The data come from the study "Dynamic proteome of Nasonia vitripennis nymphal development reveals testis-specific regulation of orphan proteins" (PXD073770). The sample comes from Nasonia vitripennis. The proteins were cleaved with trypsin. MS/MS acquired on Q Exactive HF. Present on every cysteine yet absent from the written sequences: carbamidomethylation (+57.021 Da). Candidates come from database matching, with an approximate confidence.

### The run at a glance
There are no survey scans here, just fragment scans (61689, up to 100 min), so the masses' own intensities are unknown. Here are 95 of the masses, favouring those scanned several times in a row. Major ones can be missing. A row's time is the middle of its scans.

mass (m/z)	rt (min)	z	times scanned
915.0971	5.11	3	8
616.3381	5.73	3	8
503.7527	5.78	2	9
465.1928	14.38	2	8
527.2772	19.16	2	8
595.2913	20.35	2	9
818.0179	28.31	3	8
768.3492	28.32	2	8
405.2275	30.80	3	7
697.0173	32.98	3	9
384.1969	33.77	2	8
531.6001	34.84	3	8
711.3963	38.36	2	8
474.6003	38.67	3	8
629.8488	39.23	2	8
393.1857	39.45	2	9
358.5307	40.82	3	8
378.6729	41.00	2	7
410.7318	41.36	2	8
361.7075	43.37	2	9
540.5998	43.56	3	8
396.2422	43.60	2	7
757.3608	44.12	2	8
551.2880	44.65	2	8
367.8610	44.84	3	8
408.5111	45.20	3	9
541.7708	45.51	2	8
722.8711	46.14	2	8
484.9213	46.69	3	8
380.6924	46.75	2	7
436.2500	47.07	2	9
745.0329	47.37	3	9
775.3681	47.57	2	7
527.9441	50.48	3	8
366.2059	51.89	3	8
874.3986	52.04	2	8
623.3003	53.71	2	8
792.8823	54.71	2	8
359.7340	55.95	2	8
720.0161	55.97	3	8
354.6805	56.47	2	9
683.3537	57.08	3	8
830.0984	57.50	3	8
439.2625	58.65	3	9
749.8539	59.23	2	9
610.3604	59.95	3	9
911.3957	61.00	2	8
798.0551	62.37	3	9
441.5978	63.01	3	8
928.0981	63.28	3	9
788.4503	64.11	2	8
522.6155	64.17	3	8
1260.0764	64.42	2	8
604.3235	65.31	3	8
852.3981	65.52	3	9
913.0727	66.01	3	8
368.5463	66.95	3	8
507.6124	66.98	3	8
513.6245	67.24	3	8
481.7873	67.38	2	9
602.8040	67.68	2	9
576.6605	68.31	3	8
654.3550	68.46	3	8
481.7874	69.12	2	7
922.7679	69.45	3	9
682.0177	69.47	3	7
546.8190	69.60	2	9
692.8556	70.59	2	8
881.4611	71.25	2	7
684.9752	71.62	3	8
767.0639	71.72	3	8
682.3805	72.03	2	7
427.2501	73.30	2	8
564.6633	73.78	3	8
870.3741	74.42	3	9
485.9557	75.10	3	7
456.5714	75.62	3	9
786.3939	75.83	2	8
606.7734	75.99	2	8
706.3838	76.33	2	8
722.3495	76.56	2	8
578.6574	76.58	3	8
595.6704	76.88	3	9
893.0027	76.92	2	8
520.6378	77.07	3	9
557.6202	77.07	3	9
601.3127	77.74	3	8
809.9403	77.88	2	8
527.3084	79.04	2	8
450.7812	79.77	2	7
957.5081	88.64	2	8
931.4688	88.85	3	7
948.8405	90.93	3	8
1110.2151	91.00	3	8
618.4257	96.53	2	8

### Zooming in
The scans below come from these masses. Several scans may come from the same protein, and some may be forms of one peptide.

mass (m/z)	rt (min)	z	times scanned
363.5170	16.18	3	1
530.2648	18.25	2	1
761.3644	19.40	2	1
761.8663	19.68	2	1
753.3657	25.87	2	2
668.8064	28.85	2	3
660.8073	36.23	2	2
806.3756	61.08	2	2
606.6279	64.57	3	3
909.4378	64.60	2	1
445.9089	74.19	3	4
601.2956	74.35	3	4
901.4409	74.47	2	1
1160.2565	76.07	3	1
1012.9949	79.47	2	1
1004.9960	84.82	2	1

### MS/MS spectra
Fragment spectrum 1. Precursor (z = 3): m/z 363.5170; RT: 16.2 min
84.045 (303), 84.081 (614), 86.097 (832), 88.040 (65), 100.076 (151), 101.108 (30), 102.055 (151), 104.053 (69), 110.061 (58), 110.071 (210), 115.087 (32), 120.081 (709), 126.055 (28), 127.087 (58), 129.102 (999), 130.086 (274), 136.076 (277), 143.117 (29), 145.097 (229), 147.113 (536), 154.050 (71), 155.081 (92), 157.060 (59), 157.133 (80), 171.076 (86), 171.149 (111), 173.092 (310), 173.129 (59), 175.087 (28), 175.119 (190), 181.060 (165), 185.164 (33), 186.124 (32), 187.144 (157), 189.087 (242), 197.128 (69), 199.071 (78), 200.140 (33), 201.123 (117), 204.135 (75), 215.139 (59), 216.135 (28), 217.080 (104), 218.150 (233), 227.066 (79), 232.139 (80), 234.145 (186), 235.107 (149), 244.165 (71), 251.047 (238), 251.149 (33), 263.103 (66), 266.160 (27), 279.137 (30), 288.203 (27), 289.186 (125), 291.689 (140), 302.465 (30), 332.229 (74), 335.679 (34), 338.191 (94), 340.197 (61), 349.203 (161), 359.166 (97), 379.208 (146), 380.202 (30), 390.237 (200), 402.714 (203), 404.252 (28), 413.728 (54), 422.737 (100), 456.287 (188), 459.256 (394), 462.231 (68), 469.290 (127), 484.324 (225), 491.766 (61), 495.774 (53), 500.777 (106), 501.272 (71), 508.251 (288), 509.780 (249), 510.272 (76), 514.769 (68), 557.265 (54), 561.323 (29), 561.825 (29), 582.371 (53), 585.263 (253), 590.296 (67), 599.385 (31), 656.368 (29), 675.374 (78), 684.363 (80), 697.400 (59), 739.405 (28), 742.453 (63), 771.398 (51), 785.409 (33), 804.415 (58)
Proposed peptides:
1) EDFDLHKGK - almost certain
Labelled peaks: imm E-H2O at 84.045 | imm K-NH3 at 84.081 | imm L/I at 86.097 | imm D at 88.040 | imm K at 101.108 | a1 at 102.055 | imm H at 110.071 | imm F at 120.081 | y1-H2O at 129.102 | y1-NH3 at 130.086 | y1 at 147.113 | y2-H2O at 186.124 | y2 at 204.135 | a2 at 217.080 | b2-H2O at 227.066 | y5++ at 291.689 | y3 at 332.229 | y6-H2O++ at 340.197 | y6++ at 349.203 | y7-H2O++ at 413.728 | y7++ at 422.737 | y4 at 469.290 | y5 at 582.371 | y6 at 697.400
Likely co-fragmented peptide: SDRPELTAAK [z=3] - y2 at 218.150 | y3 at 289.186 | b3 at 359.166 | y4 at 390.237 | b5 at 585.263

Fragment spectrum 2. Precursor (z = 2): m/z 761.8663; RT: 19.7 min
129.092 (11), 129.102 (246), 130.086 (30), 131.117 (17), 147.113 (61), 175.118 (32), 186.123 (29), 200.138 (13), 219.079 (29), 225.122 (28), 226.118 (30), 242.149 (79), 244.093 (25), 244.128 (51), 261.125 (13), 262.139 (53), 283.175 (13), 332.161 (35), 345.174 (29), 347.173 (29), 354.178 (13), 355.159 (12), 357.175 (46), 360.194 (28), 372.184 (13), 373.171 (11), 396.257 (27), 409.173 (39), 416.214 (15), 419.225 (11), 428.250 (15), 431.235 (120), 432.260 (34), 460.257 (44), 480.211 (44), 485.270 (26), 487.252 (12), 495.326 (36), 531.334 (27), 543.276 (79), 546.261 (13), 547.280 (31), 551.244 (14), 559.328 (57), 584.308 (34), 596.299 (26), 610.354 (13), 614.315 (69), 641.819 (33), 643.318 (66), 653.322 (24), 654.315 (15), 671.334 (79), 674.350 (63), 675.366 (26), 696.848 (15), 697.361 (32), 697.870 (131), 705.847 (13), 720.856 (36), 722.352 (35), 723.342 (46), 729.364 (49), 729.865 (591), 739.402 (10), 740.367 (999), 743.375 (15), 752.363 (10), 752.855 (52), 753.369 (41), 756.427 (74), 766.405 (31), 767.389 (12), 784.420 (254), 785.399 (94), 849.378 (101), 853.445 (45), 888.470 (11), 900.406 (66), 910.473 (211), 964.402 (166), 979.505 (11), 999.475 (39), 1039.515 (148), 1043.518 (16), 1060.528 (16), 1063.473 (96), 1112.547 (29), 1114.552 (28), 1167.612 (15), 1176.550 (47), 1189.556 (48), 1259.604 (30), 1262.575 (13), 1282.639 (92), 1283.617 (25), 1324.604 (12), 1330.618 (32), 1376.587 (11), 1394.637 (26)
Proposed peptides:
1) GKM[Oxidation]EGDDIIQSGQK as its M+1 isotope - more likely than not
Labelled peaks: y1-H2O at 129.102 | y1-NH3 at 130.086 | y1 at 147.113 | b2 at 186.123 | y4 at 419.225 | y5 at 547.280 | p-CH4SO++ at 729.364 | p-CH4SO++ isotope at 729.865 | p-H2O++ at 752.363 | p-NH3++ at 752.855 | y7-NH3 at 756.427 | y8 at 888.470 | y10-NH3 at 1043.518 | y10 at 1060.528 | y11 at 1189.556

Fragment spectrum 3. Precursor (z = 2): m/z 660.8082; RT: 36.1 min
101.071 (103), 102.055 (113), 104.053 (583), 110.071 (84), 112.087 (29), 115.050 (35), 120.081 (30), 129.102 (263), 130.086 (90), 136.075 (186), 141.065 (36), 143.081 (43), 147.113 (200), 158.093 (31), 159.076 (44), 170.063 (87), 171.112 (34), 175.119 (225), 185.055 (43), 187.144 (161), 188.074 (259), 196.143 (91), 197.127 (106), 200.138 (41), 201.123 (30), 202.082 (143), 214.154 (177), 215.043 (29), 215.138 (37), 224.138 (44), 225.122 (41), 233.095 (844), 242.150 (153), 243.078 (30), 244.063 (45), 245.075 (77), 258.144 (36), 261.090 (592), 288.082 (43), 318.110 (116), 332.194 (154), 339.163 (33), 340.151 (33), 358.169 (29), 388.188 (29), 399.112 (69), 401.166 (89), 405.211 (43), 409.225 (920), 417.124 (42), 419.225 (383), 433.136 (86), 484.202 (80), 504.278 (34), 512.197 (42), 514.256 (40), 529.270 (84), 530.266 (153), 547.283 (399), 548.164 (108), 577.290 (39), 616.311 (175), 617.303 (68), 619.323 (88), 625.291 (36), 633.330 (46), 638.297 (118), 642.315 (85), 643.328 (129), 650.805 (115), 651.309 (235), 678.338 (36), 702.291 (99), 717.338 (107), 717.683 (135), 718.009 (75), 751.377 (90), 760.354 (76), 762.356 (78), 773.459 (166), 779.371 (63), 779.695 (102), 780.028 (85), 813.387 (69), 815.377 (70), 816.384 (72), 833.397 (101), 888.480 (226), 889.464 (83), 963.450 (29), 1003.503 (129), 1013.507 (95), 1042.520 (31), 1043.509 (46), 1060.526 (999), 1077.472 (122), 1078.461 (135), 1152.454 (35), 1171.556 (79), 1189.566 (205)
Proposed peptides:
1) MEGDDIIQSGQK - almost certain
Labelled peaks: imm Q at 101.071 | imm E at 102.055 | imm M at 104.053 | y1-H2O at 129.102 | y1-NH3 at 130.086 | y1 at 147.113 | int IQ-CO at 214.154 | a2 at 233.095 | int IQ at 242.150 | b2-H2O at 243.078 | y2-NH3 at 258.144 | b2 at 261.090 | int GDD at 288.082 | b3 at 318.110 | y3 at 332.194 | int GDDI at 401.166 | int EGDD at 417.124 | y4 at 419.225 | b4 at 433.136 | y5-H2O at 529.270 | y5 at 547.283 | b5 at 548.164 | y7 at 773.459 | y8 at 888.480 | y9 at 1003.503 | y10-H2O at 1042.520 | y10-NH3 at 1043.509 | y10 at 1060.526 | y11-H2O at 1171.556 | y11 at 1189.566

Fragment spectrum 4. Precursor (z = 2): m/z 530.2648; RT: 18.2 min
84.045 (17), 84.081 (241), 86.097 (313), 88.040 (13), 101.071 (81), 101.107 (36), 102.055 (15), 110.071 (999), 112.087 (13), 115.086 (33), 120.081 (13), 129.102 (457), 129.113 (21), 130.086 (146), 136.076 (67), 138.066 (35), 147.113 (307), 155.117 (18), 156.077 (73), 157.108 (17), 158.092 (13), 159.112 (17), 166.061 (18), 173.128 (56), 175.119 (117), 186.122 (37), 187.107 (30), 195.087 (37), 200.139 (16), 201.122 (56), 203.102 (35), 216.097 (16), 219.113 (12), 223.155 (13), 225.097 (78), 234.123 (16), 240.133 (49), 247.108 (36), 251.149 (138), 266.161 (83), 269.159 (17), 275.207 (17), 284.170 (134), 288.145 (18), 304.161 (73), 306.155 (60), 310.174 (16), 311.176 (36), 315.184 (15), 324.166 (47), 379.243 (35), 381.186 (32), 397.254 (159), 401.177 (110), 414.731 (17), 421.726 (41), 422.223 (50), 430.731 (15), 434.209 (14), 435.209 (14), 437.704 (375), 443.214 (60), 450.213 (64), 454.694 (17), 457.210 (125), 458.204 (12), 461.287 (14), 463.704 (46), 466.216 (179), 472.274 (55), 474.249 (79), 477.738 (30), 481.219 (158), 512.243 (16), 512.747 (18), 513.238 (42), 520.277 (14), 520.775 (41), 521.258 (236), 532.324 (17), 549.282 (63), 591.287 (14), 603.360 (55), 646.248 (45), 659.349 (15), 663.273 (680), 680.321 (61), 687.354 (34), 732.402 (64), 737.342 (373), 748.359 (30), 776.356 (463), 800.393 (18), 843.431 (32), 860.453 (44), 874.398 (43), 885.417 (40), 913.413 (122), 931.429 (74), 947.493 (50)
Proposed peptides:
1) REDFDLHK - almost certain
Labelled peaks: imm E-H2O at 84.045 | imm K-NH3 at 84.081 | imm L/I at 86.097 | imm D at 88.040 | imm K at 101.107 | imm E at 102.055 | imm H at 110.071 | imm R-NH3 at 112.087 | imm F at 120.081 | y1-H2O at 129.102 | a1 at 129.113 | y1-NH3 at 130.086 | y1 at 147.113 | int LH-CO at 223.155 | int LH at 251.149 | y2-H2O at 266.161 | y2 at 284.170 | y3-H2O at 379.243 | y3 at 397.254 | b3 at 401.177 | b7++ at 457.210 | p-H2O++ at 521.258 | b5-NH3 at 646.248 | y5 at 659.349 | b5 at 663.273 | a6 at 748.359 | b6 at 776.356 | y7-H2O at 885.417 | b7 at 913.413
Likely co-fragmented peptide: VSHGMVGMSR [z=2] - y1 at 175.119 | b2 at 187.107 | b3 at 324.166 | b4 at 381.186 | y4 at 450.213 | y5 at 549.282 | y6 at 680.321 | y7 at 737.342 | y8 at 874.398

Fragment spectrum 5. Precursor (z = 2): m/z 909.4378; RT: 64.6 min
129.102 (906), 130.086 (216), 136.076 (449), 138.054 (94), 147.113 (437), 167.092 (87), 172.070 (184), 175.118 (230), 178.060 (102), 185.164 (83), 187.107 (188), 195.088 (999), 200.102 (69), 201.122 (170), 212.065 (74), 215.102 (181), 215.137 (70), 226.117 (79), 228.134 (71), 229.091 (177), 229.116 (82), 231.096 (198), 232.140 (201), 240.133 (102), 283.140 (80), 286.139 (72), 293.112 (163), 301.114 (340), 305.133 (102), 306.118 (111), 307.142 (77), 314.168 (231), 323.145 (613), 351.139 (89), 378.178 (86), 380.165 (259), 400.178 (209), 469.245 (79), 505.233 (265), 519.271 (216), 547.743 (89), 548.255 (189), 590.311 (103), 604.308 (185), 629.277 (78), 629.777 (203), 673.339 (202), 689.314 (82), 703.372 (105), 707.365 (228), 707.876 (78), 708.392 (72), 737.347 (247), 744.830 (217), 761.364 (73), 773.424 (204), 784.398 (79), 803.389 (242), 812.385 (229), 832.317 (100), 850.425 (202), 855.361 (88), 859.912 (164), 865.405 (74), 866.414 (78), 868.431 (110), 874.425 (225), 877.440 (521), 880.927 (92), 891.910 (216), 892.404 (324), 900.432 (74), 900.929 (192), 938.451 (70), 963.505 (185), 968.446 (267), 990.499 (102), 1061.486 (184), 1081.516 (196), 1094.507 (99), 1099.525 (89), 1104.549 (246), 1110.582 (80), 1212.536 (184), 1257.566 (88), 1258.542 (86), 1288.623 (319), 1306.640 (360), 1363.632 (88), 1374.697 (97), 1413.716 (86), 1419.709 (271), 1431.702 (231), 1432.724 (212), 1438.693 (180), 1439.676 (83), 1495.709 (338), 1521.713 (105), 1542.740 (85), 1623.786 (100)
Proposed peptides:
1) GHQGPCAFLIM[Oxidation]ASGLDK - almost certain
Labelled peaks: y1-H2O at 129.102 | y1-NH3 at 130.086 | y1 at 147.113 | a2 at 167.092 | b2 at 195.088 | int QGP at 283.140 | int GLD at 286.139 | b3-H2O at 305.133 | b3-NH3 at 306.118 | b3 at 323.145 | b4 at 380.165 | y5 at 519.271 | y6 at 590.311 | y7 at 737.347 | y15-H2O++ at 803.389 | y15++ at 812.385 | y8 at 850.425 | b8 at 855.361 | p-CH4SO++ at 877.440 | y16++ at 880.927 | p-H2O++ at 900.432 | p-NH3++ at 900.929 | y9 at 963.505 | b9 at 968.446 | b10 at 1081.516 | y10 at 1110.582 | y13-CH4SO at 1374.697 | y13 at 1438.693 | y14 at 1495.709 | y15 at 1623.786

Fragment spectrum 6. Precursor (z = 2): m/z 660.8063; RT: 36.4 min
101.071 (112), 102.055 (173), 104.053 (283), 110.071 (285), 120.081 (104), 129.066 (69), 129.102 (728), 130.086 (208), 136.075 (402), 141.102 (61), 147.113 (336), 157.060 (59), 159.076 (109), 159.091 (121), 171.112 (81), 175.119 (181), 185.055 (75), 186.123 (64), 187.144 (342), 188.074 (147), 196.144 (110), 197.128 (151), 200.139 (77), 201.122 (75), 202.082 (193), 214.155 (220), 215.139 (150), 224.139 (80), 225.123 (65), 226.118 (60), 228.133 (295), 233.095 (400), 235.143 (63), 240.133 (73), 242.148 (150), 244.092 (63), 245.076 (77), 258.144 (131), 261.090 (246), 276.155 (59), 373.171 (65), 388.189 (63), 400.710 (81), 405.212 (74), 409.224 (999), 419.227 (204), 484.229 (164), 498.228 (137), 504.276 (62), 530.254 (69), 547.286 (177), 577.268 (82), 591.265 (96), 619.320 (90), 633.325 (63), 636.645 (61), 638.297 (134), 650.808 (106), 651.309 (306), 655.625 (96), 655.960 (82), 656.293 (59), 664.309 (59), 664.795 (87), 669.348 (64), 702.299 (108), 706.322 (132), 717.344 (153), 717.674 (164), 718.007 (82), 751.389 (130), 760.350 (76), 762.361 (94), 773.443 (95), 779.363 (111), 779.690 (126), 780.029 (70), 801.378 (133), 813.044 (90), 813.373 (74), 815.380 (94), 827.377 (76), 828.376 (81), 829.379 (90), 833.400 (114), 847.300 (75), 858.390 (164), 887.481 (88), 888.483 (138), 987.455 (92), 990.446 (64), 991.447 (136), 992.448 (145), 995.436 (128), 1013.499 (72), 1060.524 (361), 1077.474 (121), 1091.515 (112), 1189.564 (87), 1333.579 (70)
Same precursor as scan 3 and at about the same time. Shared peaks include scan 3's b2, y1, y4, y5, y7, y8, y10 and y11.
Proposed peptides:
1) MEGDDIIQSGQK - almost certain
Labelled peaks: imm Q at 101.071 | imm E at 102.055 | imm M at 104.053 | y1-H2O at 129.102 | y1-NH3 at 130.086 | y1 at 147.113 | a2 at 233.095 | y2-NH3 at 258.144 | b2 at 261.090 | y4 at 419.227 | y5-NH3 at 530.254 | y5 at 547.286 | y7 at 773.443 | y8 at 888.483 | y10 at 1060.524 | y11 at 1189.564
Likely co-fragmented peptide: QLDEAEEEISR [z=2] - y1 at 175.119 | b2 at 242.148 | y4 at 504.276 | y6 at 762.361 | y7 at 833.400 | y9 at 1077.474

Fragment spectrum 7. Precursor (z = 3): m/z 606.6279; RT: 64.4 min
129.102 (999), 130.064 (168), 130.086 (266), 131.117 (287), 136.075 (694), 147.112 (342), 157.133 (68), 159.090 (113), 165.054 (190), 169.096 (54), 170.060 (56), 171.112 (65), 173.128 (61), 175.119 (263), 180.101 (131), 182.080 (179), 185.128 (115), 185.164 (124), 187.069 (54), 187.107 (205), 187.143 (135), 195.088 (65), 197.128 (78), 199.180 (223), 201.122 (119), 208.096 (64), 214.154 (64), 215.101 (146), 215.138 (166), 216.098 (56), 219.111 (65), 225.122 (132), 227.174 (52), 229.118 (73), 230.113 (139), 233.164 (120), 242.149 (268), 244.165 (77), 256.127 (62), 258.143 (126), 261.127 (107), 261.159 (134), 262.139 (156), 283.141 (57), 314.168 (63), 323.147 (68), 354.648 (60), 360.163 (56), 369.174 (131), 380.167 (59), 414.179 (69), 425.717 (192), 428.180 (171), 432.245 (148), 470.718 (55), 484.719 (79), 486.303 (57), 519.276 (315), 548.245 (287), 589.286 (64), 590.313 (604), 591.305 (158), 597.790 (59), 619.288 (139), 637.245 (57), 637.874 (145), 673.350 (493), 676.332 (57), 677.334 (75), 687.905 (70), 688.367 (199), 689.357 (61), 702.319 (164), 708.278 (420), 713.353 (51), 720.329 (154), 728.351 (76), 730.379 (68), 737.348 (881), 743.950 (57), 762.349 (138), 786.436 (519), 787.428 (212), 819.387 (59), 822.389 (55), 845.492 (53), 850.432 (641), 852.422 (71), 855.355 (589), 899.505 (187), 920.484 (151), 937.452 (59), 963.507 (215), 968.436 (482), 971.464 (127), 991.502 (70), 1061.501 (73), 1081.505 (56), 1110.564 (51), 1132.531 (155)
The same neutral mass as scan 5, at another charge and at about the same time. Shared peaks include scan 5's b10, y1, y5, y6, y7, y8, y9 and y10.
Proposed peptides:
1) GHQGPCAFLIM[Oxidation]ASGLDK - almost certain
Labelled peaks: y1-H2O at 129.102 | y1-NH3 at 130.086 | y1 at 147.112 | b2 at 195.088 | int ASG at 216.098 | b5-H2O++ at 230.113 | int SGL at 258.143 | y2 at 262.139 | int QGP at 283.141 | b3 at 323.147 | b7++ at 354.648 | y7++ at 369.174 | b4 at 380.167 | y8++ at 425.717 | b8++ at 428.180 | y4 at 432.245 | b9++ at 484.719 | y5 at 519.276 | y6 at 590.313 | y11++ at 591.305 | b6 at 637.245 | y7-CH4SO at 673.350 | b7 at 708.278 | y7-NH3 at 720.329 | y7 at 737.348 | y8-CH4SO at 786.436 | y8 at 850.432 | b8 at 855.355 | y9 at 963.507 | b9 at 968.436 | b10 at 1081.505 | y10 at 1110.564

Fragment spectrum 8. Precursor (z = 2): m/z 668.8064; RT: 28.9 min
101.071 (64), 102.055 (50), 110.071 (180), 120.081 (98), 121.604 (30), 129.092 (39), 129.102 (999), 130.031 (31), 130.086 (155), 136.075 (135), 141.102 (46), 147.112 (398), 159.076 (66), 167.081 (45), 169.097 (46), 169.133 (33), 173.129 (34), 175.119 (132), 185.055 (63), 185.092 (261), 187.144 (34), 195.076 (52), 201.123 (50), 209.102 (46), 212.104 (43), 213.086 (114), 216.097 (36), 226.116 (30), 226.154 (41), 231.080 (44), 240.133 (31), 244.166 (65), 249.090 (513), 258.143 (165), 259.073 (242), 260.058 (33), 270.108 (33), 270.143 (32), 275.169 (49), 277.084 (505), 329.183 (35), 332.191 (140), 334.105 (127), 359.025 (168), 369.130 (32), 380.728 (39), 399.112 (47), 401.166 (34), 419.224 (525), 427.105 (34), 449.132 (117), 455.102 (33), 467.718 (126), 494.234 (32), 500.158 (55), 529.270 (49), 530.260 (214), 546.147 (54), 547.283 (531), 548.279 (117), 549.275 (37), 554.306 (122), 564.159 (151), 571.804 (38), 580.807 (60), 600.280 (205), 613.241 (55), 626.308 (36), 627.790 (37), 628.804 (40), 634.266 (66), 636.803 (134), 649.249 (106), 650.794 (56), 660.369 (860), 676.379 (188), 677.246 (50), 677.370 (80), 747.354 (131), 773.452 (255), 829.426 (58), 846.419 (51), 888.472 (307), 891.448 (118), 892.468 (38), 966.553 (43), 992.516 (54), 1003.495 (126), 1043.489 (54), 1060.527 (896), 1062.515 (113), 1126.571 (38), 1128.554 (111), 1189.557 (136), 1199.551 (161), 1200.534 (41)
Against scan 3, this peptide measures about 16.00 Da heavier. The peaks in common include that scan's y3, y4, y5, y7, y8, y9, y10 and y11. Shifted by that mass: scan 3's b2 to 277.084, b3 to 334.105, b4 to 449.132, b5 to 564.159.
Proposed peptides:
1) M[Oxidation]EGDDIIQSGQK - almost certain
Labelled peaks: imm Q at 101.071 | imm E at 102.055 | y1-H2O at 129.102 | y1-NH3 at 130.086 | y1 at 147.112 | b2-CH4SO at 213.086 | int QS at 216.097 | a2 at 249.090 | y2-NH3 at 258.143 | b2-H2O at 259.073 | b3-CH4SO at 270.108 | y2 at 275.169 | b2 at 277.084 | int IQS at 329.183 | y3 at 332.191 | b3 at 334.105 | int GDDI at 401.166 | y4 at 419.224 | b4 at 449.132 | b5-CH4SO at 500.158 | y5-H2O at 529.270 | y5-NH3 at 530.260 | b5-H2O at 546.147 | y5 at 547.283 | b5 at 564.159 | b6-CH4SO at 613.241 | p-CH4SO++ at 636.803 | a6 at 649.249 | y6 at 660.369 | b6 at 677.246 | y7 at 773.452 | y8 at 888.472 | y9 at 1003.495 | y10-NH3 at 1043.489 | y10 at 1060.527 | y11 at 1189.557

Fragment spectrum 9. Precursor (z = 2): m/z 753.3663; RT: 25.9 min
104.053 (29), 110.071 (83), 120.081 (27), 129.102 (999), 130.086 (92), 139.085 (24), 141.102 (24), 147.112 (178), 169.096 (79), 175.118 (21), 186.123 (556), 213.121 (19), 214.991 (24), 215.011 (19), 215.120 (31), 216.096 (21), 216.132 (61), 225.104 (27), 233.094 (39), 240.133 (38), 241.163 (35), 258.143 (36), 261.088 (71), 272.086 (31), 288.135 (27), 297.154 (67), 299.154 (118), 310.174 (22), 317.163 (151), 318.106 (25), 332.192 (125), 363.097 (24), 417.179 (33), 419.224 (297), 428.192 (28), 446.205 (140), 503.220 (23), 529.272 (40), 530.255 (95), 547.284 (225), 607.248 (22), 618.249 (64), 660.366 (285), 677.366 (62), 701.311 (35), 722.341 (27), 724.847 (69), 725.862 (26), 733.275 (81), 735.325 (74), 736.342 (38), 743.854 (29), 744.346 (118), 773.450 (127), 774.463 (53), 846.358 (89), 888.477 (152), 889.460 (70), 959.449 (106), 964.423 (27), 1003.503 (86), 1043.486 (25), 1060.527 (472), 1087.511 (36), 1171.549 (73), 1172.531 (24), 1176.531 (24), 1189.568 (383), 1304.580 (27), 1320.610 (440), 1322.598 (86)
Against scan 3, the neutral mass is about 185.12 Da heavier. Recurring here: that scan's y3, y4, y5, y7, y8, y9, y10 and y11. Shifted by that mass: scan 3's b2 to 446.205 (b4 here), b4 to 618.249 (b6 here), b5 to 733.275 (b7 here).
Proposed peptides:
1) GKMEGDDIIQSGQK - almost certain
Labelled peaks: imm M at 104.053 | y1-H2O at 129.102 | y1-NH3 at 130.086 | y1 at 147.112 | b2-NH3 at 169.096 | b2 at 186.123 | int QS at 216.096 | int ME-CO at 233.094 | y2-NH3 at 258.143 | int ME at 261.088 | b3-H2O at 299.154 | b3 at 317.163 | y3 at 332.192 | y4 at 419.224 | b4-H2O at 428.192 | b4 at 446.205 | y5-H2O at 529.272 | y5-NH3 at 530.255 | y5 at 547.284 | b6 at 618.249 | y6 at 660.366 | b7 at 733.275 | y7 at 773.450 | b8 at 846.358 | y8 at 888.477 | b9 at 959.449 | y9 at 1003.503 | y10 at 1060.527 | b10 at 1087.511 | y11-H2O at 1171.549 | y11-NH3 at 1172.531 | y11 at 1189.568 | y12 at 1320.610

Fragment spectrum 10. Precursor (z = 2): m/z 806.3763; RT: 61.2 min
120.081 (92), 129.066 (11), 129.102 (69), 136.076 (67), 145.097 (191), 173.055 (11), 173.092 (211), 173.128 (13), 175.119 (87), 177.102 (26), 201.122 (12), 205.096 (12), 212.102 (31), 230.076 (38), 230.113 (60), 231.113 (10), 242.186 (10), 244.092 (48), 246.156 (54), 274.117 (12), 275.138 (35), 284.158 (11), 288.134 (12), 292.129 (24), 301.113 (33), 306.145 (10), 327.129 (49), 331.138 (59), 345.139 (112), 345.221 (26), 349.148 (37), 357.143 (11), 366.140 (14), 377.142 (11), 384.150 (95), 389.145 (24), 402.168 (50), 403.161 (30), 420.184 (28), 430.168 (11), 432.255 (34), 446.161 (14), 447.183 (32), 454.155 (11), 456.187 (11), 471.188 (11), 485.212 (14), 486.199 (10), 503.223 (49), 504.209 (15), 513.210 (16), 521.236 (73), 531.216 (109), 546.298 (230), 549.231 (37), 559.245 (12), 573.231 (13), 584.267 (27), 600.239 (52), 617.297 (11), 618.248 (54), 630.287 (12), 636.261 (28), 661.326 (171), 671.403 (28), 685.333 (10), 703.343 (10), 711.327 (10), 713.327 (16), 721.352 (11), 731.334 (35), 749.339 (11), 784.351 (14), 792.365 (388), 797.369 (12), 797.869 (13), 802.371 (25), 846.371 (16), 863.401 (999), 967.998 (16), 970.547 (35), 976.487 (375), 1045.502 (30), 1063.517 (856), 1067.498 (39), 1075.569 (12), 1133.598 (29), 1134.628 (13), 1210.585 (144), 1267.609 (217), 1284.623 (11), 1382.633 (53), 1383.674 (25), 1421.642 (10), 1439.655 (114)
Proposed peptides:
1) TAGDGFSIAMDNSVAR - almost certain
Labelled peaks: imm F at 120.081 | int AG at 129.066 | a2 at 145.097 | int GD at 173.055 | b2 at 173.092 | int SI-CO at 173.128 | y1 at 175.119 | int GF-CO at 177.102 | int SI at 201.122 | int GF at 205.096 | b3-H2O at 212.102 | int DN at 230.076 | b3 at 230.113 | int AGD at 244.092 | y2 at 246.156 | int GFS-H2O at 274.117 | int GFS at 292.129 | int AGDG at 301.113 | b4-H2O at 327.129 | b4 at 345.139 | y3 at 345.221 | int GDGF at 377.142 | b5-H2O at 384.150 | y4 at 432.255 | a6 at 521.236 | b6-H2O at 531.216 | y5 at 546.298 | b6 at 549.231 | b7-H2O at 618.248 | b7 at 636.261 | y6 at 661.326 | y14-H2O++ at 711.327 | a8 at 721.352 | b8-H2O at 731.334 | b8 at 749.339 | y7 at 792.365 | p-H2O++ at 797.369 | p-H2O++ isotope at 797.869 | b9-H2O at 802.371 | y8-NH3 at 846.371 | y8 at 863.401 | y9 at 976.487 | y10-H2O at 1045.502 | y10 at 1063.517 | y11 at 1210.585 | y12 at 1267.609 | y13 at 1382.633 | y14-H2O at 1421.642 | y14 at 1439.655

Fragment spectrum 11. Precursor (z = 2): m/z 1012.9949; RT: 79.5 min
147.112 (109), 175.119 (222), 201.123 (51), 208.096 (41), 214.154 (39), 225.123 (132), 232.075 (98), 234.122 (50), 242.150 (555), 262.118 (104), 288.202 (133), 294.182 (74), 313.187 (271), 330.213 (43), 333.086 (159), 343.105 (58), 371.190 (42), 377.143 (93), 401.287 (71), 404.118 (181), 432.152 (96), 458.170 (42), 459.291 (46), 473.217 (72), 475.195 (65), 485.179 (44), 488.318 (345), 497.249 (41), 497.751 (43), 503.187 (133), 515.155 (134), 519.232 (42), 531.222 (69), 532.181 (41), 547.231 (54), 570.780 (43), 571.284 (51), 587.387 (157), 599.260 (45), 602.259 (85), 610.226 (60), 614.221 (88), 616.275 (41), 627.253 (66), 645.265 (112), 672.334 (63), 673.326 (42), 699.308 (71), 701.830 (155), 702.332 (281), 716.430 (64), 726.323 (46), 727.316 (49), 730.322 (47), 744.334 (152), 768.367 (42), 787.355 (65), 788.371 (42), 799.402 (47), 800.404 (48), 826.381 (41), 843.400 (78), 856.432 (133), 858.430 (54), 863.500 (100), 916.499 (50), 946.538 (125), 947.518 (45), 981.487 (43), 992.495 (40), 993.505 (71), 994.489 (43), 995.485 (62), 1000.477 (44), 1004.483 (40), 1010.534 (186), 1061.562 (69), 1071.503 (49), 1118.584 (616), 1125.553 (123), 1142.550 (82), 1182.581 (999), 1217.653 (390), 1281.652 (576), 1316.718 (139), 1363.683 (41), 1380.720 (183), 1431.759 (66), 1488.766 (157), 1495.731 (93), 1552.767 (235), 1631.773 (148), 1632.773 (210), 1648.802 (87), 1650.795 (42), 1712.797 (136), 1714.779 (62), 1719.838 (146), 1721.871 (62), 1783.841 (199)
Proposed peptides:
1) LQACGDVVGDM[Oxidation]FEVSIIR - almost certain
Labelled peaks: y1 at 175.119 | int SI at 201.123 | a2 at 214.154 | b2-NH3 at 225.123 | int AC at 232.075 | b2 at 242.150 | y2 at 288.202 | b3 at 313.187 | int CGD at 333.086 | int GDVV at 371.190 | y3 at 401.287 | int CGDV at 432.152 | b4 at 473.217 | y4 at 488.318 | y5 at 587.387 | b6-H2O at 627.253 | b6 at 645.265 | y6 at 716.430 | b7-H2O at 726.323 | b7 at 744.334 | y14-NH3++ at 768.367 | b8-NH3 at 826.381 | b8 at 843.400 | y7 at 863.500 | y8-CH4SO at 946.538 | y8-NH3 at 993.505 | p-NH3++ at 1004.483 | y8 at 1010.534 | y9-CH4SO at 1061.562 | y10-CH4SO at 1118.584 | y9 at 1125.553 | y10 at 1182.581 | y11-CH4SO at 1217.653 | y11 at 1281.652 | y12-CH4SO at 1316.718 | y12-NH3 at 1363.683 | y12 at 1380.720 | y14-CH4SO at 1488.766 | y14 at 1552.767 | y15-CH4SO at 1648.802 | y15 at 1712.797 | y16-CH4SO at 1719.838 | y16 at 1783.841

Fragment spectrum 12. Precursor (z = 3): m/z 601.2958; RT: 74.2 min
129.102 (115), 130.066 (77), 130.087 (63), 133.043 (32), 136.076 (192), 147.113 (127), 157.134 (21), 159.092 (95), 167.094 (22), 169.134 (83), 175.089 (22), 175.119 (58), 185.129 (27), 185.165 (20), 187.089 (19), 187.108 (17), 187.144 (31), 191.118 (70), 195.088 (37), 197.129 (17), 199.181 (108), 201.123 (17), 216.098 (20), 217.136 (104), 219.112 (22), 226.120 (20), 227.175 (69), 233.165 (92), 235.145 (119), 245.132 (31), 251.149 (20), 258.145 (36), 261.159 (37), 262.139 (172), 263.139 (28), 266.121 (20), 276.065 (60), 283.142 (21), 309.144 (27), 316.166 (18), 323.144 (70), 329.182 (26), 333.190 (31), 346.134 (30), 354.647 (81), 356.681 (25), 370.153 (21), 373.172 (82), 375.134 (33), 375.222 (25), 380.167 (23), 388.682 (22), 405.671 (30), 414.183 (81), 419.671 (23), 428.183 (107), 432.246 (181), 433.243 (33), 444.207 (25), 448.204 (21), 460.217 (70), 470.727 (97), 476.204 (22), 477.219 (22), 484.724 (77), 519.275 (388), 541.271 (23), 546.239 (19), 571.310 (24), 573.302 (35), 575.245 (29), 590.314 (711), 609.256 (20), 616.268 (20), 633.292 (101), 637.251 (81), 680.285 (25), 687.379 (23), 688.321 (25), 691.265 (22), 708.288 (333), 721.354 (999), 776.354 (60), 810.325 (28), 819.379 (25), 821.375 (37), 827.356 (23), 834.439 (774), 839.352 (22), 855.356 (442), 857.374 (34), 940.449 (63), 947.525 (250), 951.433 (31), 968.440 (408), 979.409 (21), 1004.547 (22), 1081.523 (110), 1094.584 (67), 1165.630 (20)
Against scan 5, this peptide measures about 16.00 Da lighter. Recurring here: scan 5's b3, b4, b8, b9, b10, y1, y5 and y6. Shifted by that mass: that scan's y7 to 721.354, y8 to 834.439, y9 to 947.525, y10 to 1094.584.
Proposed peptides:
1) GHQGPCAFLIMASGLDK - almost certain
Labelled peaks: y1-H2O at 129.102 | y1-NH3 at 130.087 | imm C(cam) at 133.043 | y1 at 147.113 | a2 at 167.094 | int AF-CO at 191.118 | b2 at 195.088 | int LI-CO at 199.181 | int ASG at 216.098 | int IM-CO at 217.136 | int AF at 219.112 | int LI at 227.175 | int FL-CO at 233.165 | int IM at 245.132 | int SGL at 258.145 | int FL at 261.159 | y2 at 262.139 | int QGP at 283.142 | b3 at 323.144 | int ASGL at 329.182 | b7-NH3++ at 346.134 | b7++ at 354.647 | int SGLD at 373.172 | y3 at 375.222 | b4 at 380.167 | b8-NH3++ at 419.671 | b8++ at 428.183 | y4 at 432.246 | b5 at 477.219 | b9++ at 484.724 | y5 at 519.275 | b10++ at 541.271 | y6 at 590.314 | a6 at 609.256 | b12-H2O++ at 633.292 | b6 at 637.251 | b7-NH3 at 691.265 | b7 at 708.288 | y7 at 721.354 | b16-H2O++ at 819.379 | a8 at 827.356 | y8 at 834.439 | b8 at 855.356 | a9 at 940.449 | y9 at 947.525 | b9 at 968.440 | b10 at 1081.523 | y10 at 1094.584 | y11 at 1165.630

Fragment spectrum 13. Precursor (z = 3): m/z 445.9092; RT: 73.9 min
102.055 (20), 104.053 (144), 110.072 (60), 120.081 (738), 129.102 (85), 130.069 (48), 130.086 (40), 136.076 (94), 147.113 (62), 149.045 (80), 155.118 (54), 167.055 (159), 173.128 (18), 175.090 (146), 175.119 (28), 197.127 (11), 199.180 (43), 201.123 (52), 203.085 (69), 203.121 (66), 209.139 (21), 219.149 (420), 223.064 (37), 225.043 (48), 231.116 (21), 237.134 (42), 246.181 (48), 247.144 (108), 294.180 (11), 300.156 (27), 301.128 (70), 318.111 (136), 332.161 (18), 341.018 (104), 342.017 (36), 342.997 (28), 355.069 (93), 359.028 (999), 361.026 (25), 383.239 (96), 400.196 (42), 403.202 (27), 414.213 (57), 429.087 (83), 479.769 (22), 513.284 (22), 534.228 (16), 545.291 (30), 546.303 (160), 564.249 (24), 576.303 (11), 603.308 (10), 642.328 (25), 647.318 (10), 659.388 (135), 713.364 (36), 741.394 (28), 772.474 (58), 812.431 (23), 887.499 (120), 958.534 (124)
Proposed peptides:
1) FVMADILYHVK - almost certain
Labelled peaks: imm M at 104.053 | imm H at 110.072 | imm F at 120.081 | y1-H2O at 129.102 | y1-NH3 at 130.086 | imm Y at 136.076 | y1 at 147.113 | int MA-CO at 175.090 | int MA at 203.085 | int VM-CO at 203.121 | int HV-CO at 209.139 | a2 at 219.149 | int VM at 231.116 | int HV at 237.134 | y2 at 246.181 | b2 at 247.144 | int ADI at 300.156 | int YH at 301.128 | int MAD at 318.111 | y3 at 383.239 | int YHV at 400.196 | int LYH at 414.213 | y8++ at 479.769 | int LYHV at 513.284 | y9++ at 545.291 | y4 at 546.303 | b5 at 564.249 | y5 at 659.388 | y6 at 772.474 | y7 at 887.499 | y8 at 958.534

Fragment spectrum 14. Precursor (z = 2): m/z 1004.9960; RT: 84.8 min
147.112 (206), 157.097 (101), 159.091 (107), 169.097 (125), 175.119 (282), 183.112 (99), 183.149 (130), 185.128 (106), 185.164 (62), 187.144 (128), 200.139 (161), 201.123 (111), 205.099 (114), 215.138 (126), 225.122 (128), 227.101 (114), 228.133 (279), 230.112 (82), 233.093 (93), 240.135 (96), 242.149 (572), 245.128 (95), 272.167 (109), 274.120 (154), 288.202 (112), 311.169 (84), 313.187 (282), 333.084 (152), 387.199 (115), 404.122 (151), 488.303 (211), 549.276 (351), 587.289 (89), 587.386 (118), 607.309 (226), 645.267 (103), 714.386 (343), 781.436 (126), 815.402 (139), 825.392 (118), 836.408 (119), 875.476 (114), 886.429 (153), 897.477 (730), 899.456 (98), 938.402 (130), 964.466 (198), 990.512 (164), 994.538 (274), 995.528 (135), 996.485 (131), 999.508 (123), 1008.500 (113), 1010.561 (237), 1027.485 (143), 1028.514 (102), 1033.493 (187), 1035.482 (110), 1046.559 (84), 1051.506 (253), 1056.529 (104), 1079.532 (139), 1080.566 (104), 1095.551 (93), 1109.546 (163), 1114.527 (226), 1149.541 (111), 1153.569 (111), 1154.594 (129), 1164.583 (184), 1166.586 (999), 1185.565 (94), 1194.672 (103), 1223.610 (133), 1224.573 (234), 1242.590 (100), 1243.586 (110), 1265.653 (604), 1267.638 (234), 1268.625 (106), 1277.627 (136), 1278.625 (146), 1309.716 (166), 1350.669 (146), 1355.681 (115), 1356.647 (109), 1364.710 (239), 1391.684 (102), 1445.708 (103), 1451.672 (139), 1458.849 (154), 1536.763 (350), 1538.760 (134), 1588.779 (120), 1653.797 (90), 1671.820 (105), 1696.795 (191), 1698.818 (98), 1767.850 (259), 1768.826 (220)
Compared with scan 11, this peptide measures about 16.00 Da lighter. Shared peaks include that scan's b2, b3, b6, y1, y2 and y5. Shifted by that mass: that scan's y8 to 994.538, y10 to 1166.586, y11 to 1265.653, y12 to 1364.710, y14 to 1536.763.
Proposed peptides:
1) LQACGDVVGDMFEVSIIR - almost certain
Labelled peaks: y1 at 175.119 | b2-NH3 at 225.122 | b2 at 242.149 | y2 at 288.202 | b3 at 313.187 | int CGD at 333.084 | int ACGD at 404.122 | y5 at 587.386 | b6 at 645.267 | b8-H2O at 825.392 | y8 at 994.538 | p-NH3++ at 996.485 | y10 at 1166.586 | y11 at 1265.653 | y12 at 1364.710 | y14 at 1536.763 | y15 at 1696.795 | y16 at 1767.850

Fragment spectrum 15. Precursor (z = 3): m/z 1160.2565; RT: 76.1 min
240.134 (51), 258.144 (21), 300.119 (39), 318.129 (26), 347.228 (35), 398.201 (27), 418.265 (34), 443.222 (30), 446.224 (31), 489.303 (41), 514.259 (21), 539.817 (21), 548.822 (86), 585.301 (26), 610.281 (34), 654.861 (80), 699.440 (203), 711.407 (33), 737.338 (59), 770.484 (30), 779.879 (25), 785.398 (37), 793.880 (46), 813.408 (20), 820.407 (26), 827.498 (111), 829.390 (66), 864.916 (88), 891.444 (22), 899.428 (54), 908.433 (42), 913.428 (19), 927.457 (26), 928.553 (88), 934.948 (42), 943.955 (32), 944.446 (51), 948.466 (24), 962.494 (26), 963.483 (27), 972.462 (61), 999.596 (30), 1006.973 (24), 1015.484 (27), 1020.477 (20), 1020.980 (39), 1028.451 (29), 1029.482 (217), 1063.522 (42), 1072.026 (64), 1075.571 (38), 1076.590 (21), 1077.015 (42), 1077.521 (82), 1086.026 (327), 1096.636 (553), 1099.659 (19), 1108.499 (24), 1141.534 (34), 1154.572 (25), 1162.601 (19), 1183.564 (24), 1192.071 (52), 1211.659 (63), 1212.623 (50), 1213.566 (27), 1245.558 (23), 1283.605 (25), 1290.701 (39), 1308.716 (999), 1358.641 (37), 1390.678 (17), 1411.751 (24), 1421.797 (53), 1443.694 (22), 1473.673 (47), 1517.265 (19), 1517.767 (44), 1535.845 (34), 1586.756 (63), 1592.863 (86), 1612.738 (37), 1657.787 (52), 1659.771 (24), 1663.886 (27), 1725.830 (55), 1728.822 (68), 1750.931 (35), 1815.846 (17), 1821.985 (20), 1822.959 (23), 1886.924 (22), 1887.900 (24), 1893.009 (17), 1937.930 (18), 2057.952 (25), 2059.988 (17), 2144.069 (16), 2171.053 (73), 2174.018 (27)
Proposed peptides:
1) TSEKPLEYCHLDIAASAGNLPDPATGAPIAALSK - almost certain
Labelled peaks: int EK-H2O at 240.134 | int EK at 258.144 | b3-H2O at 300.119 | b3 at 318.129 | y3 at 347.228 | int PATGA at 398.201 | y4 at 418.265 | b4 at 446.224 | y5 at 489.303 | y12-H2O++ at 539.817 | y12++ at 548.822 | y14++ at 654.861 | y7 at 699.440 | y15++ at 711.407 | b12++ at 737.338 | y8 at 770.484 | b7 at 785.398 | b13++ at 793.880 | y9 at 827.498 | b14++ at 829.390 | b15++ at 864.916 | b16-H2O++ at 899.428 | b16++ at 908.433 | y10 at 928.553 | b17-H2O++ at 934.948 | b17++ at 943.955 | b8 at 948.466 | b18++ at 972.462 | b19-H2O++ at 1020.477 | b19-NH3++ at 1020.980 | b19++ at 1029.482 | b20-H2O++ at 1077.015 | b20-NH3++ at 1077.521 | b20++ at 1086.026 | y12 at 1096.636 | b9 at 1108.499 | p-NH3+++ at 1154.572 | b22-NH3++ at 1183.564 | b22++ at 1192.071 | y13 at 1211.659 | b10 at 1245.558 | y14-H2O at 1290.701 | y14 at 1308.716 | b11 at 1358.641 | y15 at 1421.797 | b12 at 1473.673 | y30++ at 1517.265 | y30++ isotope at 1517.767 | y16 at 1535.845 | b13 at 1586.756 | y17 at 1592.863 | b14 at 1657.787 | y18 at 1663.886 | b15 at 1728.822 | y19 at 1750.931 | b16 at 1815.846 | y20 at 1821.985 | y21 at 1893.009 | b19 at 2057.952 | b20 at 2171.053

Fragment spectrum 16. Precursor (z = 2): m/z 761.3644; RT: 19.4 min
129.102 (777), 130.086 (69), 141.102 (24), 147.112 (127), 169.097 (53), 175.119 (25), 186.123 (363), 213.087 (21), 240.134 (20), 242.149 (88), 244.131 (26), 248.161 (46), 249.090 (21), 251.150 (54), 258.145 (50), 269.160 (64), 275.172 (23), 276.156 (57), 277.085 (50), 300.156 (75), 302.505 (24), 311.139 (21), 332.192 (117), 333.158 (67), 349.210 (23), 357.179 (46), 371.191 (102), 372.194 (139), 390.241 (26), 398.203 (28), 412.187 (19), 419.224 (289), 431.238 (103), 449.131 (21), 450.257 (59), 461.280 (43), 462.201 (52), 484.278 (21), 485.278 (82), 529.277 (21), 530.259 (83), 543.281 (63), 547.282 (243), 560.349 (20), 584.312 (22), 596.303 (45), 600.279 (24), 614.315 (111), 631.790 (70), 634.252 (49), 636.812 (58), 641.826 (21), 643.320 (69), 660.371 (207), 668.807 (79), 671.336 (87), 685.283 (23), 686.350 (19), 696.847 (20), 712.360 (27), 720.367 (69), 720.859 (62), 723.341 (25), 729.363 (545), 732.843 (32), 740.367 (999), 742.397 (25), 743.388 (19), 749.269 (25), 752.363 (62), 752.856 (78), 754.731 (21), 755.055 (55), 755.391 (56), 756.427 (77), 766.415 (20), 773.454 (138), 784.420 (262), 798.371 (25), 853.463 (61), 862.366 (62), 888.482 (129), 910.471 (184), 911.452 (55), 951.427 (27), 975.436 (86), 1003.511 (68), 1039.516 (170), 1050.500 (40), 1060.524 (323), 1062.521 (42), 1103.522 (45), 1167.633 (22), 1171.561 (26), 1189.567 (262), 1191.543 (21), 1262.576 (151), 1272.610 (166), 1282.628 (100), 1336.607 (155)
Against scan 9, this peptide measures about 16.00 Da heavier. Shared peaks include scan 9's y4, y5, y6, y7, y8, y9, y10 and y11. Shifted by that mass: scan 9's b3 to 333.158, b4 to 462.201, b6 to 634.252, b7 to 749.269, b8 to 862.366.
Proposed peptides:
1) GKM[Oxidation]EGDDIIQSGQK - almost certain
Labelled peaks: y1-H2O at 129.102 | y1-NH3 at 130.086 | y1 at 147.112 | b2-NH3 at 169.097 | b2 at 186.123 | y2-NH3 at 258.145 | b3-CH4SO at 269.160 | y2 at 275.172 | y3 at 332.192 | b3 at 333.158 | b4-CH4SO at 398.203 | y4 at 419.224 | int M[Oxidation]EGD at 449.131 | b4 at 462.201 | y5-H2O at 529.277 | y5-NH3 at 530.259 | y5 at 547.282 | b6 at 634.252 | y6 at 660.371 | y12++ at 668.807 | b7-CH4SO at 685.283 | p-CH4SO++ at 729.363 | y13++ at 732.843 | b7 at 749.269 | p-H2O++ at 752.363 | p-NH3++ at 752.856 | y7-NH3 at 756.427 | y7 at 773.454 | b8 at 862.366 | y8 at 888.482 | b9-CH4SO at 911.452 | b9 at 975.436 | y9 at 1003.511 | y10 at 1060.524 | b10 at 1103.522 | y11-H2O at 1171.561 | y11 at 1189.567 | y12-CH4SO at 1272.610 | y12 at 1336.607

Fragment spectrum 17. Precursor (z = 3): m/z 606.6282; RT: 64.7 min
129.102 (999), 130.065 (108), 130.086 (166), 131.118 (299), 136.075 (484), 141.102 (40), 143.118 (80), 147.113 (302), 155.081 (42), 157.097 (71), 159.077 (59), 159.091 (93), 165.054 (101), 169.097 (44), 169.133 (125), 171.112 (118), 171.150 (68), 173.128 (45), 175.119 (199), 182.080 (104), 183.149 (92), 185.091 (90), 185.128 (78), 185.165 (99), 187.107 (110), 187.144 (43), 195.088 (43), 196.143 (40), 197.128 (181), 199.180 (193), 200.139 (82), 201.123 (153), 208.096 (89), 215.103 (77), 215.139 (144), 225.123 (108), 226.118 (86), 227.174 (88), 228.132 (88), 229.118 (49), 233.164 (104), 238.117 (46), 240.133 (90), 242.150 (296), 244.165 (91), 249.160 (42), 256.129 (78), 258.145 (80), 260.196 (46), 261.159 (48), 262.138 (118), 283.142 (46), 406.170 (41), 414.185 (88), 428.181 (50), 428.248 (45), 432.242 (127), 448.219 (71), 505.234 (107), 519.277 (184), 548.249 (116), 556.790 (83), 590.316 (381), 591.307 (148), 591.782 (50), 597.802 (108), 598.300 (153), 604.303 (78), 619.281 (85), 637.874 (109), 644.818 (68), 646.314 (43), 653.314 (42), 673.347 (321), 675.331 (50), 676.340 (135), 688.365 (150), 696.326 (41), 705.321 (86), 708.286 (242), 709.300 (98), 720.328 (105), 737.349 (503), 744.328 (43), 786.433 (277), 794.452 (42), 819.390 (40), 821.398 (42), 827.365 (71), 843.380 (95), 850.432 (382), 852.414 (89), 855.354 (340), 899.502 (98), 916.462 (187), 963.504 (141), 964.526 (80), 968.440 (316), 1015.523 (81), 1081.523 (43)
The same precursor as scan 7 and at about the same time. The peaks in common include scan 7's y2, y4, y5, y6, y7, y8, y9 and y11++.
Proposed peptides:
1) GHQGPCAFLIM[Oxidation]ASGLDK - almost certain
Labelled peaks: y1-H2O at 129.102 | y1-NH3 at 130.086 | y1 at 147.113 | b2 at 195.088 | int SGL-H2O at 240.133 | int SGL at 258.145 | y2 at 262.138 | b8++ at 428.181 | y4 at 432.242 | y5 at 519.277 | y6 at 590.316 | y11++ at 591.307 | y7-CH4SO at 673.347 | b7 at 708.286 | y7-NH3 at 720.328 | y7 at 737.349 | y8-CH4SO at 786.433 | a8 at 827.365 | y8 at 850.432 | b8 at 855.354 | y9 at 963.504 | b9 at 968.440 | b10 at 1081.523

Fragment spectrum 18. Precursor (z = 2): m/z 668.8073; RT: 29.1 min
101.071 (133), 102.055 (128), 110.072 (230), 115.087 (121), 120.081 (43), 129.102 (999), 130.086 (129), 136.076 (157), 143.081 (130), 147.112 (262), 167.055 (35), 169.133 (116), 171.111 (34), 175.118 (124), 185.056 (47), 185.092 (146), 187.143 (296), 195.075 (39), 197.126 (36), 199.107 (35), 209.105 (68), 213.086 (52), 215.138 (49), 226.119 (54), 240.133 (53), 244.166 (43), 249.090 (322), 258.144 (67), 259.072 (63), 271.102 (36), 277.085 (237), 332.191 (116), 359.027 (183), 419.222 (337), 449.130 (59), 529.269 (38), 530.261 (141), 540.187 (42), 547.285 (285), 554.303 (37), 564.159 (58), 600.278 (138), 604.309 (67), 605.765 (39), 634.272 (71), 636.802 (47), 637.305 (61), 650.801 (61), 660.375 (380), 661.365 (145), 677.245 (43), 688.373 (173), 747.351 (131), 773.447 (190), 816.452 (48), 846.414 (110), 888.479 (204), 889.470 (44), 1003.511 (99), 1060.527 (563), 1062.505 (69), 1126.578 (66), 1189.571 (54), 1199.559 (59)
Same precursor as scan 8 and at about the same time. Shared peaks include that scan's y4, y5, y6, y7, y8, y9, y10 and y11.
Proposed peptides:
1) M[Oxidation]EGDDIIQSGQK - almost certain
Labelled peaks: imm Q at 101.071 | imm E at 102.055 | y1-H2O at 129.102 | y1-NH3 at 130.086 | y1 at 147.112 | b2-CH4SO at 213.086 | a2 at 249.090 | y2-NH3 at 258.144 | b2-H2O at 259.072 | b2 at 277.085 | y3 at 332.191 | y4 at 419.222 | b4 at 449.130 | y5-H2O at 529.269 | y5-NH3 at 530.261 | y5 at 547.285 | b5 at 564.159 | y6 at 660.375 | b6 at 677.245 | y7 at 773.447 | y8 at 888.479 | y9 at 1003.511 | y10 at 1060.527 | y11 at 1189.571

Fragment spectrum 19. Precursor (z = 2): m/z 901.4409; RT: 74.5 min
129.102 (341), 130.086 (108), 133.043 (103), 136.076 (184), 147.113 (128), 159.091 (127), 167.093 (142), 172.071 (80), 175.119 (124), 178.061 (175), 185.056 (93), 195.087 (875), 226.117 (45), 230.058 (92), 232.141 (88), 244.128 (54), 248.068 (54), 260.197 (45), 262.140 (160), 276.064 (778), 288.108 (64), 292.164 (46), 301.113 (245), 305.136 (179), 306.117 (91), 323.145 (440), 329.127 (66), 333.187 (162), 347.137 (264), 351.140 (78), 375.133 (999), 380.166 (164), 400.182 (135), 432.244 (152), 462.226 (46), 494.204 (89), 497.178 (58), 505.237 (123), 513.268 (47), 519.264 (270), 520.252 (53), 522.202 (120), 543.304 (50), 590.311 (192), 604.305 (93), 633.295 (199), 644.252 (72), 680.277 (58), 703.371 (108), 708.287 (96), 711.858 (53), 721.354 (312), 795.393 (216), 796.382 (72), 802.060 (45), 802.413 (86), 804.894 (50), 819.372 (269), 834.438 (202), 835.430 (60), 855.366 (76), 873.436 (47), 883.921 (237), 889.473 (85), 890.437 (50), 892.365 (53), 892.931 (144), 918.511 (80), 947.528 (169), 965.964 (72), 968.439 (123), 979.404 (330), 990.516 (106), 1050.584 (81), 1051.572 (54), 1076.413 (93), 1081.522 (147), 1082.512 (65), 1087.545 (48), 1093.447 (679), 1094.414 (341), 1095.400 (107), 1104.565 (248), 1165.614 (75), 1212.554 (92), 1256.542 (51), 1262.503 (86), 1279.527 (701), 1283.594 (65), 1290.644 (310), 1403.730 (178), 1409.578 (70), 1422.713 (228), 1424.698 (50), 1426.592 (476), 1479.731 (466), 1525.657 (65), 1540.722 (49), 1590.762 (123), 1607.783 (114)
Same neutral mass as scan 12, at another charge and at about the same time. Recurring here: scan 12's y1, y2, y4, y6, y7, y8, y9 and y11.
Proposed peptides:
1) GHQGPCAFLIMASGLDK - almost certain
Labelled peaks: y1-H2O at 129.102 | y1-NH3 at 130.086 | imm C(cam) at 133.043 | y1 at 147.113 | a2 at 167.093 | b2 at 195.087 | y2-H2O at 244.128 | y2 at 262.140 | b3-H2O at 305.136 | b3-NH3 at 306.117 | b3 at 323.145 | int PCA at 329.127 | int MASG at 347.137 | b4 at 380.166 | y4 at 432.244 | y6 at 590.311 | b12-H2O++ at 633.295 | b7 at 708.287 | y13++ at 711.858 | y7 at 721.354 | y15-H2O++ at 795.393 | b16-H2O++ at 819.372 | y8 at 834.438 | p-NH3++ at 892.931 | y9 at 947.528 | b9 at 968.439 | b10 at 1081.522 | y11 at 1165.614 | b11 at 1212.554 | b12 at 1283.594 | y13 at 1422.713 | y14 at 1479.731 | b15 at 1540.722 | y15-NH3 at 1590.762 | y15 at 1607.783
Likely co-fragmented peptide: CDVFWNCWNGEASR [z=2] - y1 at 175.119 | b2 at 276.064 | y3 at 333.187 | b3 at 375.133 | y4 at 462.226 | b4 at 522.202 | y8 at 979.404 | y9 at 1093.447 | y10 at 1279.527 | y11 at 1426.592 | y12 at 1525.657

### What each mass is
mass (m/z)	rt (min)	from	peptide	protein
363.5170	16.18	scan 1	EDFDLHKGK	Cytosol aminopeptidase domain-containing protein (A0A7M7IVJ9)
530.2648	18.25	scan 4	REDFDLHK	Cytosol aminopeptidase domain-containing protein (A0A7M7IVJ9)
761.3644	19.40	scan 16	GKM[Oxidation]EGDDIIQSGQK	Cytosol aminopeptidase domain-containing protein (A0A7M7IVJ9)
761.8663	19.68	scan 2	GKM[Oxidation]EGDDIIQSGQK as its M+1 isotope (uncertain)	Cytosol aminopeptidase domain-containing protein (A0A7M7IVJ9), if the peptide is right
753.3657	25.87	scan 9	GKMEGDDIIQSGQK	Cytosol aminopeptidase domain-containing protein (A0A7M7IVJ9)
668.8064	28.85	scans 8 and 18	M[Oxidation]EGDDIIQSGQK	Cytosol aminopeptidase domain-containing protein (A0A7M7IVJ9)
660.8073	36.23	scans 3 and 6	MEGDDIIQSGQK	Cytosol aminopeptidase domain-containing protein (A0A7M7IVJ9)
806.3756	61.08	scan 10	TAGDGFSIAMDNSVAR	Cytosol aminopeptidase domain-containing protein (A0A7M7IVJ9)
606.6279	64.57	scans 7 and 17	GHQGPCAFLIM[Oxidation]ASGLDK	Cytosol aminopeptidase domain-containing protein (A0A7M7IVJ9)
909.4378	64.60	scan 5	GHQGPCAFLIM[Oxidation]ASGLDK	Cytosol aminopeptidase domain-containing protein (A0A7M7IVJ9)
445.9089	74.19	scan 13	FVMADILYHVK	Cytosol aminopeptidase domain-containing protein (A0A7M7IVJ9)
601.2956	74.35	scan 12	GHQGPCAFLIMASGLDK	Cytosol aminopeptidase domain-containing protein (A0A7M7IVJ9)
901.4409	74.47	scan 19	GHQGPCAFLIMASGLDK	Cytosol aminopeptidase domain-containing protein (A0A7M7IVJ9)
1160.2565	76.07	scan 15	TSEKPLEYCHLDIAASAGNLPDPATGAPIAALSK	Cytosol aminopeptidase domain-containing protein (A0A7M7IVJ9)
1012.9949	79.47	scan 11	LQACGDVVGDM[Oxidation]FEVSIIR	Cytosol aminopeptidase domain-containing protein (A0A7M7IVJ9)
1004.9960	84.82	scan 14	LQACGDVVGDMFEVSIIR	Cytosol aminopeptidase domain-containing protein (A0A7M7IVJ9)

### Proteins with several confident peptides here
- Scans 1, 3, 4, 5, 6, 7, 8, 9, 10, 11, 12, 13, 14, 15, 16, 17, 18 and 19: 9 peptides of Cytosol aminopeptidase domain-containing protein (A0A7M7IVJ9). These scans cover residues 424-434, 458-473, 481-520, 528-544 and 548-581 of its 596 residues. Scan 2 may belong here too.